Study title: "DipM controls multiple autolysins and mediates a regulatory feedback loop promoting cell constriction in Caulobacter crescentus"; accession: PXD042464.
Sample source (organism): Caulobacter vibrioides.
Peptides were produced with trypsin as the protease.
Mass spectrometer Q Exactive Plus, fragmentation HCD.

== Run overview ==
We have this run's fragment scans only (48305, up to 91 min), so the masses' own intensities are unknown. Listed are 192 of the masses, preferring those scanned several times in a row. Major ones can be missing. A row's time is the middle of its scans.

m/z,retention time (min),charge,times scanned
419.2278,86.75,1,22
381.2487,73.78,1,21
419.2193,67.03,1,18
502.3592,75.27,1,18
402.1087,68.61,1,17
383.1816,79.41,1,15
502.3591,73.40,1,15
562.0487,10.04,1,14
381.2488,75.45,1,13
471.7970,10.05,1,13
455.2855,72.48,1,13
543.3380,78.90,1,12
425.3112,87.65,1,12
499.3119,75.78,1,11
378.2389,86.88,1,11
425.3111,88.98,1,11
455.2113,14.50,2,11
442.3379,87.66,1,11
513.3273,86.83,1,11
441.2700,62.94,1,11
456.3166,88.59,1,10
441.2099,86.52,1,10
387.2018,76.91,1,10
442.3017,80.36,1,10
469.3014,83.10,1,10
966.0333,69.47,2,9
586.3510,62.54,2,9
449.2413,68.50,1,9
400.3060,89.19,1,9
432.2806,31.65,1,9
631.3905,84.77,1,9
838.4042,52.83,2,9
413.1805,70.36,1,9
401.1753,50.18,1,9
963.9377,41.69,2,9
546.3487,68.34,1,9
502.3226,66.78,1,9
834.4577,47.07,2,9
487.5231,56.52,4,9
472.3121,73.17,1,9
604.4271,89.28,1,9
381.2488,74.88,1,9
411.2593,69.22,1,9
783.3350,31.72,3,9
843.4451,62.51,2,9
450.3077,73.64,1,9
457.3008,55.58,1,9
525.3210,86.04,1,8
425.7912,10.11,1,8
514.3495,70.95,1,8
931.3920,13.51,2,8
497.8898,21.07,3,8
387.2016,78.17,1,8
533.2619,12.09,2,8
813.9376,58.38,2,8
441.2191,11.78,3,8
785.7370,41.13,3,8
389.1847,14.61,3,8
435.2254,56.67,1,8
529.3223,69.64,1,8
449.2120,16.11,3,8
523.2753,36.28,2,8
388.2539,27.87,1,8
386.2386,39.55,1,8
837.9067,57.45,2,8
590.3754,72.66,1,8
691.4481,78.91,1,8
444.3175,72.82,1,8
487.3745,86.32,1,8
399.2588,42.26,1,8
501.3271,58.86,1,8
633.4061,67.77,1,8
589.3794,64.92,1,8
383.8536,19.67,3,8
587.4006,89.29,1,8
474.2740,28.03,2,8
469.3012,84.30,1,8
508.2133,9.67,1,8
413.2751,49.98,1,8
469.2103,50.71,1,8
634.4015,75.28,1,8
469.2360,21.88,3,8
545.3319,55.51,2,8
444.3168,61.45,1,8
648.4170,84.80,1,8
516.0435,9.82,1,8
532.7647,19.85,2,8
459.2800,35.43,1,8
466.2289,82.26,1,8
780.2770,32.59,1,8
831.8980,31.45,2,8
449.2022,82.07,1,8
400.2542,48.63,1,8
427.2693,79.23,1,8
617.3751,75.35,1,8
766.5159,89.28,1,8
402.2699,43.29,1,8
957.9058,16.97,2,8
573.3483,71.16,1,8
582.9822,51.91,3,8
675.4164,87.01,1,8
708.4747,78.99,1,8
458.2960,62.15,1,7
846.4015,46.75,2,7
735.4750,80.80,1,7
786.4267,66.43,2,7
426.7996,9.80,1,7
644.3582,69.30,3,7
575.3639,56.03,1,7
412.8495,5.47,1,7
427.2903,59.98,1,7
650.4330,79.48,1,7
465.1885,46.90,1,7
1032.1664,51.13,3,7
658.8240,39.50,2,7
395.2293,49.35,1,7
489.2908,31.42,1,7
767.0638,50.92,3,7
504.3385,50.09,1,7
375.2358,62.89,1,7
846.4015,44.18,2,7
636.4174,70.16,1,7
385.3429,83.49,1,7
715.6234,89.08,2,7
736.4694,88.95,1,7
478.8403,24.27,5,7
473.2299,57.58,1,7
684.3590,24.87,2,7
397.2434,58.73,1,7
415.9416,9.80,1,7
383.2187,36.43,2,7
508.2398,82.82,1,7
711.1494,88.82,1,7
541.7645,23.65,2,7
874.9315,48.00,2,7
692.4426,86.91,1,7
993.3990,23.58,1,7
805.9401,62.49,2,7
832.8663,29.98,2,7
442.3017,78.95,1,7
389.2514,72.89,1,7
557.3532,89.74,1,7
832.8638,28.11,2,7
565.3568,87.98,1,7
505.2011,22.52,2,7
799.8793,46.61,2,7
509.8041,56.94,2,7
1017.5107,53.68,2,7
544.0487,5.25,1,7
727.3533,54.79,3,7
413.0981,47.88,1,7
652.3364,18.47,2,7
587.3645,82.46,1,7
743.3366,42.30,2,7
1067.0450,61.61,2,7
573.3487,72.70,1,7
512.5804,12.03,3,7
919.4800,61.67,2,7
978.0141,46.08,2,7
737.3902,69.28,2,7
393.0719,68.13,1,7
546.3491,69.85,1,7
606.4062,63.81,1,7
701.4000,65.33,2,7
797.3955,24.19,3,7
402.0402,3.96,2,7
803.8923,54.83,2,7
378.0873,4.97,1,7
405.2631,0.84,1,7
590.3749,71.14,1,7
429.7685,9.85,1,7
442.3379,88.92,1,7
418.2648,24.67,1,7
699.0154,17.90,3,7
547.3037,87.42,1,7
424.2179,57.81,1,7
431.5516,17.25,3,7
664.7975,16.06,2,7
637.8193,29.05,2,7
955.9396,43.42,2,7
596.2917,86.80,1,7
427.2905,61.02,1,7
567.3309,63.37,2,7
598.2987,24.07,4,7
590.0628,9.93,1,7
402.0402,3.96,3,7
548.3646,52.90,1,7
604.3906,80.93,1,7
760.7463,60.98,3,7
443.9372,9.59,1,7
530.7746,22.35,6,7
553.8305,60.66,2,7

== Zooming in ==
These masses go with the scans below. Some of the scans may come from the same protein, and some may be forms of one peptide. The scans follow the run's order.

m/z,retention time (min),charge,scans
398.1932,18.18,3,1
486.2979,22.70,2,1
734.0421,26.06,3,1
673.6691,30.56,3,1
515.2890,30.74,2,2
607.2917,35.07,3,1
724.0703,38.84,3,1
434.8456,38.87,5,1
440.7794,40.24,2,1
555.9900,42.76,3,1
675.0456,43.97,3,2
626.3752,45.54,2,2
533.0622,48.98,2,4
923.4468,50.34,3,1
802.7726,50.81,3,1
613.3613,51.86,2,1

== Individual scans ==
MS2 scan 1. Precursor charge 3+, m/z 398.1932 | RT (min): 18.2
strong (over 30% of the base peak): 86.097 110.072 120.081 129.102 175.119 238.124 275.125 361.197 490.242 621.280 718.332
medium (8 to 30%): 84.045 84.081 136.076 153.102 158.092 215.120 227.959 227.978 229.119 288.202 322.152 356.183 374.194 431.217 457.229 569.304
Candidate sequences:
#1 HHVTPMEWR - very high, 99%
Source protein: Quinolinate synthase (nadA, B8H2F3)
Ions assigned: 84.05 [immonium E-H2O], 110.07 [immonium H], 158.09 [y1-NH3], 175.12 [y1], 229.12 [b4-H2O²⁺], 238.12 [b4²⁺], 275.13 [b2], 356.18 [b3-H2O], 361.20 [y2], 374.19 [b3], 457.23 [b4-H2O], 490.24 [y3], 621.28 [y4], 718.33 [y5]

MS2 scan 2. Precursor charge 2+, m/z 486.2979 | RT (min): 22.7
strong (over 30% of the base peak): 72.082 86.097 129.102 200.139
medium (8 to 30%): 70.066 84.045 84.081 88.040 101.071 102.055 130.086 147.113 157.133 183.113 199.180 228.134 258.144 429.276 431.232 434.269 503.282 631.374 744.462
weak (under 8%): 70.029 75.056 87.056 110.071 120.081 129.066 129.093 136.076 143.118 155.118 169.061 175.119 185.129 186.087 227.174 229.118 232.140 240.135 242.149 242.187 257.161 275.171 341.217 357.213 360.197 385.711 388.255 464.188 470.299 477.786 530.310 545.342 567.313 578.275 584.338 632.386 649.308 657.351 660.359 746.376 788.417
Candidate sequences:
#1 NLLKDIQK - very high, 99%
Source protein: DEAD-box ATP-dependent RNA helicase RhpA (CCNA_00878, A0A0H3C5T6)
Ions assigned: 84.05 [immonium Q-NH3], 84.08 [immonium K-NH3], 86.10 [immonium L/I], 87.06 [a1], 88.04 [immonium D], 101.07 [immonium Q], 129.10 [y1-H2O], 130.09 [y1-NH3], 147.11 [y1], 199.18 [internal LL-CO], 200.14 [a2], 227.17 [internal LL], 228.13 [b2], 229.12 [internal DI], 242.15 [internal IQ], 242.19 [internal LK], 257.16 [y2-H2O], 258.14 [y2-NH3], 275.17 [y2], 341.22 [b3], 357.21 [internal LKD], 388.26 [y3], 429.28 [y7²⁺], 470.30 [internal LLKD], 477.79 [precursor-NH3²⁺], 503.28 [y4], 567.31 [b5-NH3], 584.34 [b5], 631.37 [y5], 744.46 [y6]

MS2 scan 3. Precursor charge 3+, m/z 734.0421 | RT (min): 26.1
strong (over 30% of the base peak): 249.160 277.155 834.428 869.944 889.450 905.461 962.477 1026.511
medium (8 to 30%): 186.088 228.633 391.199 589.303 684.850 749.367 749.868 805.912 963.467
Candidate sequences:
#1 YLNAAGIEAASIHGDKTQGQR - very high, 99%
Source protein: DEAD-box ATP-dependent RNA helicase RhpA (CCNA_00878, A0A0H3C5T6)
Ions assigned: 186.09 [internal NA], 249.16 [a2], 277.16 [b2], 391.20 [b3], 589.30 [y5], 684.85 [b14²⁺], 749.37 [y14²⁺], 749.87 [y14²⁺ iso1], 805.91 [y15²⁺], 834.43 [y16²⁺], 869.94 [y17²⁺], 889.45 [y8], 905.46 [y18²⁺], 962.48 [y19²⁺], 1026.51 [y9]

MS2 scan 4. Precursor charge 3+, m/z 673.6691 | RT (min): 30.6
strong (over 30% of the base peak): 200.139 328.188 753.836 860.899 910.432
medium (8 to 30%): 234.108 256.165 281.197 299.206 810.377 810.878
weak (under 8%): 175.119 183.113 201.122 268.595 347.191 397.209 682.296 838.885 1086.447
Candidate sequences:
#1 AKVTIYTRPFC(cam)PYC(cam)SR - high, 90%
Source protein: Glutaredoxin (CCNA_00872, A0A0H3C4T7)
Ions assigned: 175.12 [y1], 183.11 [b2-NH3], 200.14 [b2], 201.12 [internal VT], 281.20 [b3-H2O], 299.21 [b3], 682.30 [y5], 753.84 [y11²⁺], 810.38 [y12²⁺], 810.88 [y12²⁺ iso1], 860.90 [y13²⁺], 910.43 [y14²⁺], 1086.45 [y8]

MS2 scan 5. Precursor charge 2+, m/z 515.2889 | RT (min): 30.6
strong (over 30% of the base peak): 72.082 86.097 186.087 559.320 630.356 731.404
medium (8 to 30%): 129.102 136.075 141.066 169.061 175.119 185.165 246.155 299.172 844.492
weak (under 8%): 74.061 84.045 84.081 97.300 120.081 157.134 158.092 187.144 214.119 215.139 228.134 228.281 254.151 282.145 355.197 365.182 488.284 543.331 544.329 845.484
Candidate sequences:
#1 ANLTAALEAR - very high, 99%
Source protein: Cobaltochelatase subunit CobT (CCNA_00708, A0A0H3C7M1)
Ions assigned: 74.06 [immonium T], 84.05 [immonium E-H2O], 86.10 [immonium L/I], 158.09 [a2], 169.06 [b2-NH3], 175.12 [y1], 186.09 [b2], 187.14 [internal LT-CO], 215.14 [internal LT], 228.13 [internal NL], 246.16 [y2], 282.15 [b3-NH3], 299.17 [b3], 488.28 [y4], 559.32 [y5], 630.36 [y6], 731.40 [y7], 844.49 [y8]

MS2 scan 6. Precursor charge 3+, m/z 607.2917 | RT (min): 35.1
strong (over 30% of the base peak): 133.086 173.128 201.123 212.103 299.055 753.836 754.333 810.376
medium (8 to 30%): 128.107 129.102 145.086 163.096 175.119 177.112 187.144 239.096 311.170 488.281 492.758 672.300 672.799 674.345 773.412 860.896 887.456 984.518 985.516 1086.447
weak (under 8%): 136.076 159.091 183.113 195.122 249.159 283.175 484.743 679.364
Relative to scan 4, this peptide measures about 199.13 Da lighter. The peaks in common include scan 4's y1, y8, y11²⁺, y12²⁺ and y13²⁺.
Candidate sequences:
#1 VTIYTRPFC(cam)PYC(cam)SR - high, 90%
Source protein: Glutaredoxin (CCNA_00872, A0A0H3C4T7)
Ions assigned: 136.08 [immonium Y], 173.13 [a2], 175.12 [y1], 183.11 [b2-H2O], 201.12 [b2], 672.30 [y10²⁺], 753.84 [y11²⁺], 754.33 [y11²⁺ iso1], 810.38 [y12²⁺], 860.90 [y13²⁺], 1086.45 [y8]
Probably co-isolated: DIPNVGEEALR/2 at m/z 606.81, with 488.28 [y4], 674.35 [y6], 773.41 [y7], 887.46 [y8]

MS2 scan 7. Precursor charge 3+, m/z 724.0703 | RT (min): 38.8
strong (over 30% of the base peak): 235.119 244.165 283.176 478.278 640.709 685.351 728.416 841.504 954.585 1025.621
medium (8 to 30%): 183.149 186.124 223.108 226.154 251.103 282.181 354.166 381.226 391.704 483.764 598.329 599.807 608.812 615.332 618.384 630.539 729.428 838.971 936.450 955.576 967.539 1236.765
Candidate sequences:
#1 YSPGKTETAPIALILHPHPK - very high, 99%
Source protein: Alpha/beta hydrolase family protein (CCNA_01943, A0A0H3C8L2)
Ions assigned: 186.12 [internal GK], 223.11 [a2], 226.15 [y2-H2O], 235.12 [internal HP], 244.17 [y2], 251.10 [b2], 282.18 [internal API], 283.18 [internal PGK], 381.23 [y3], 478.28 [y4], 599.81 [b12-H2O²⁺], 608.81 [b12²⁺], 615.33 [y5], 618.38 [y11²⁺], 640.71 [y18³⁺], 728.42 [y6], 841.50 [y7], 954.59 [y8], 1025.62 [y9]

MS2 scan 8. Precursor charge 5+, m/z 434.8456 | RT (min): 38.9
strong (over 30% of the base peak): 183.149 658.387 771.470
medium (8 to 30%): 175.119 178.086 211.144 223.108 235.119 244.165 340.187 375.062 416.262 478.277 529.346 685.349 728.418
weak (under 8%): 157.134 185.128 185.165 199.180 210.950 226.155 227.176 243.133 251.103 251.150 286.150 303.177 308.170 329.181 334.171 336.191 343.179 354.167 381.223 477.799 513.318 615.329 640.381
The same neutral mass as scan 7, at another charge and at about the same time. Shared peaks include that scan's b2, y2, y3, y4, y5 and y6.
Candidate sequences:
#1 YSPGKTETAPIALILHPHPK - high, 90%
Source protein: Alpha/beta hydrolase family protein (CCNA_01943, A0A0H3C8L2)
Ions assigned: 223.11 [a2], 226.16 [y2-H2O], 244.17 [y2], 251.10 [b2], 308.17 [y5²⁺], 381.22 [y3], 477.80 [y8²⁺], 478.28 [y4], 513.32 [y9²⁺], 615.33 [y5], 728.42 [y6]

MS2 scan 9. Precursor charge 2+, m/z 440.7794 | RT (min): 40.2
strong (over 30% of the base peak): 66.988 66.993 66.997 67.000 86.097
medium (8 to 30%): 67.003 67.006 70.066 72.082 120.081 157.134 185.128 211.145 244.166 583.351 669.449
Candidate sequences:
#1 IALPLEPK - high, 90%
Source protein: Type I secretion outer membrane protein RsaFa (rsaFa, A0A0H3C731)
Ions assigned: 70.07 [immonium P], 86.10 [immonium L/I], 157.13 [a2], 185.13 [b2], 244.17 [y2], 583.35 [y5]

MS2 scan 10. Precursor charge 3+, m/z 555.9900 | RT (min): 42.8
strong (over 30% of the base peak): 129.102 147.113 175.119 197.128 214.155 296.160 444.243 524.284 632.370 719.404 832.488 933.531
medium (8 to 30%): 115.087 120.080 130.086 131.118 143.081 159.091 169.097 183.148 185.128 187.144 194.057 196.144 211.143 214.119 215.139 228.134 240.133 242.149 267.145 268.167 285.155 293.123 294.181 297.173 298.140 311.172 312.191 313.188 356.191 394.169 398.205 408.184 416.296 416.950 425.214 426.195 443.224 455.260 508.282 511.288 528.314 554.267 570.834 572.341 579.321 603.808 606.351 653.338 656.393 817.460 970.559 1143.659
Candidate sequences:
#1 QLAAAAAVADKLVPAEK - very high, 99%
Source protein: DEAD-box ATP-dependent RNA helicase RhpA (CCNA_00878, A0A0H3C5T6)
Ions assigned: 129.10 [y1-H2O], 130.09 [y1-NH3], 147.11 [y1], 214.12 [internal AAA], 214.16 [a2], 242.15 [b2], 268.17 [internal VPA], 285.16 [internal AAAA], 296.16 [b3-NH3], 298.14 [internal PAE], 313.19 [b3], 444.24 [y4], 455.26 [b5], 508.28 [b6-H2O], 570.83 [y11²⁺], 579.32 [b7-H2O], 606.35 [y12²⁺], 656.39 [y6], 970.56 [y9]

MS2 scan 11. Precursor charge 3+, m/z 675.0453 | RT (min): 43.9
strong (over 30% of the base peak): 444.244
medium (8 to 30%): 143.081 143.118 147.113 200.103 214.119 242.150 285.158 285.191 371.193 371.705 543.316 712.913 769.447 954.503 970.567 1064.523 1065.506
Against scan 10, the neutral mass is about 357.17 Da heavier. Shared peaks include that scan's y1, y4 and y9.
Candidate sequences:
#1 NDKQLAAAAAVADKLVPAEK - high, 90%
Source protein: DEAD-box ATP-dependent RNA helicase RhpA (CCNA_00878, A0A0H3C5T6)
Ions assigned: 143.08 [internal AA], 147.11 [y1], 214.12 [internal AAA], 242.15 [internal QL], 285.16 [internal AAAA], 371.19 [b7²⁺], 444.24 [y4], 543.32 [y5], 712.91 [y15²⁺], 769.45 [y16²⁺], 954.50 [b10], 970.57 [y9]

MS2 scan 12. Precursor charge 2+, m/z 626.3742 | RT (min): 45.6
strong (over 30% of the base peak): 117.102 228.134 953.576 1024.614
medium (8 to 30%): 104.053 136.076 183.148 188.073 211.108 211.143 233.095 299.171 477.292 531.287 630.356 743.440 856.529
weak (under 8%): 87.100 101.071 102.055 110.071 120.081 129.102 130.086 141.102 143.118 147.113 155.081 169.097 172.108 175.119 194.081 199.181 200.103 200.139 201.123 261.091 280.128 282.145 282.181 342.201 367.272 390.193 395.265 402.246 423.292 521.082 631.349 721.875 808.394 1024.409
Candidate sequences:
#1 VQAPLIVEINR - very high, 99%
Source protein: Quinolinate synthase (nadA, B8H2F3)
Ions assigned: 101.07 [immonium Q], 102.06 [immonium E], 141.10 [internal AP-CO], 169.10 [internal AP], 172.11 [internal QA-CO], 175.12 [y1], 183.15 [internal PL-CO], 200.10 [internal QA], 200.14 [a2], 211.11 [b2-NH3], 211.14 [internal PL], 228.13 [b2], 282.15 [b3-NH3], 282.18 [internal APL], 299.17 [b3], 342.20 [internal IVE], 395.27 [internal APLI], 402.25 [y3], 477.29 [y8²⁺], 531.29 [y4], 630.36 [y5], 743.44 [y6], 856.53 [y7], 953.58 [y8], 1024.61 [y9]

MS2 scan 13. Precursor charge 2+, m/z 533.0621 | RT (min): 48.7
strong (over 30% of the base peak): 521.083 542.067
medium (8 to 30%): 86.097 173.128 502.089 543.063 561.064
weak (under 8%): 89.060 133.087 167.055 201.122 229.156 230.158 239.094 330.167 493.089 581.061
Candidate sequences: no reliable match

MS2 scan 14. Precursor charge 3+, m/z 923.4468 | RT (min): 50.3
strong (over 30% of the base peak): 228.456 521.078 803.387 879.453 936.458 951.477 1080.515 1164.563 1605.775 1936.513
Candidate sequences:
#1 AHGAGDASLVGVEPEGGAIEAQGFGWASK - low, 60%
Source protein: Catalase-peroxidase (katG, O31066), if the peptide is right
Ions assigned: 936.46 [b11], 951.48 [y9], 1080.52 [y10], 1164.56 [b13]

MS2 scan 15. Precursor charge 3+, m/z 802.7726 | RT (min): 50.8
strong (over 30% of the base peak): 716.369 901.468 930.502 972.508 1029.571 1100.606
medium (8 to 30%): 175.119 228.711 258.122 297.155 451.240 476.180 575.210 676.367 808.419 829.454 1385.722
Candidate sequences:
#1 LAGELLNNPVQVSVAPQATTVER - low, 60%
Source protein: DEAD-box ATP-dependent RNA helicase RhpA (CCNA_00878, A0A0H3C5T6), if the peptide is right
Ions assigned: 175.12 [y1], 297.16 [internal APQ], 451.24 [y8²⁺], 676.37 [y6], 808.42 [b8-NH3], 901.47 [y8], 972.51 [y9], 1385.72 [y13]

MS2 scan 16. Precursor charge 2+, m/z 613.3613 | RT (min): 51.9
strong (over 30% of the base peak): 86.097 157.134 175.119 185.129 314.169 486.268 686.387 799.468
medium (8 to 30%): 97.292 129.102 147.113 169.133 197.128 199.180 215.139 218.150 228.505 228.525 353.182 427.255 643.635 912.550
Candidate sequences:
#1 LAEILSIPVDR - very high, 99%
Source protein: Bifunctional enzyme IspD/IspF (ispDF, B8GW85)
Ions assigned: 86.10 [immonium L/I], 157.13 [a2], 169.13 [internal PV-CO], 175.12 [y1], 185.13 [b2], 197.13 [internal PV], 314.17 [b3], 427.26 [b4], 486.27 [y4], 686.39 [y6], 799.47 [y7], 912.55 [y8]

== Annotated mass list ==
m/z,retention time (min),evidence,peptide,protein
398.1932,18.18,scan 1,HHVTPMEWR,nadA
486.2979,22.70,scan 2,NLLKDIQK,DEAD-box ATP-dependent RNA helicase RhpA (A0A0H3C5T6)
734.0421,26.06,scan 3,YLNAAGIEAASIHGDKTQGQR,DEAD-box ATP-dependent RNA helicase RhpA (A0A0H3C5T6)
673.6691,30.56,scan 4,AKVTIYTRPFC(cam)PYC(cam)SR,Glutaredoxin (A0A0H3C4T7)
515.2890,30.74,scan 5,ANLTAALEAR,Cobaltochelatase subunit CobT (A0A0H3C7M1)
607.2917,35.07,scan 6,VTIYTRPFC(cam)PYC(cam)SR,Glutaredoxin (A0A0H3C4T7)
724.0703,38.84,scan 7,YSPGKTETAPIALILHPHPK,Alpha/beta hydrolase family protein (A0A0H3C8L2)
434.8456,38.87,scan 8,YSPGKTETAPIALILHPHPK,Alpha/beta hydrolase family protein (A0A0H3C8L2)
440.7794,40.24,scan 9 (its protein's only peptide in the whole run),IALPLEPK,rsaFa (rests on one peptide)
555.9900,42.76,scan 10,QLAAAAAVADKLVPAEK,DEAD-box ATP-dependent RNA helicase RhpA (A0A0H3C5T6)
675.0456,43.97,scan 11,NDKQLAAAAAVADKLVPAEK,DEAD-box ATP-dependent RNA helicase RhpA (A0A0H3C5T6)
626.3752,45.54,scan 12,VQAPLIVEINR,nadA
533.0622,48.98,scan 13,unlabelled,-
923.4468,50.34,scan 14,AHGAGDASLVGVEPEGGAIEAQGFGWASK (uncertain),"katG, if the peptide is right"
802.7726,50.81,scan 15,LAGELLNNPVQVSVAPQATTVER (uncertain),"DEAD-box ATP-dependent RNA helicase RhpA (A0A0H3C5T6), if the peptide is right"
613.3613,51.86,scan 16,LAEILSIPVDR,ispDF

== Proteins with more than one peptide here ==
- Scans 1 and 12: 2 peptides of Quinolinate synthase (nadA, B8H2F3). These scans cover residues 33-52 of its 367 residues.
- Scans 2, 3, 10 and 11: 4 peptides of DEAD-box ATP-dependent RNA helicase RhpA (CCNA_00878, A0A0H3C5T6). These scans cover residues 264-284, 355-362 and 375-394 of its 476 residues. Scan 15 may belong here too.
- Scans 4 and 6: 2 peptides of Glutaredoxin (CCNA_00872, A0A0H3C4T7). These scans cover residues 2-17 of its 84 residues.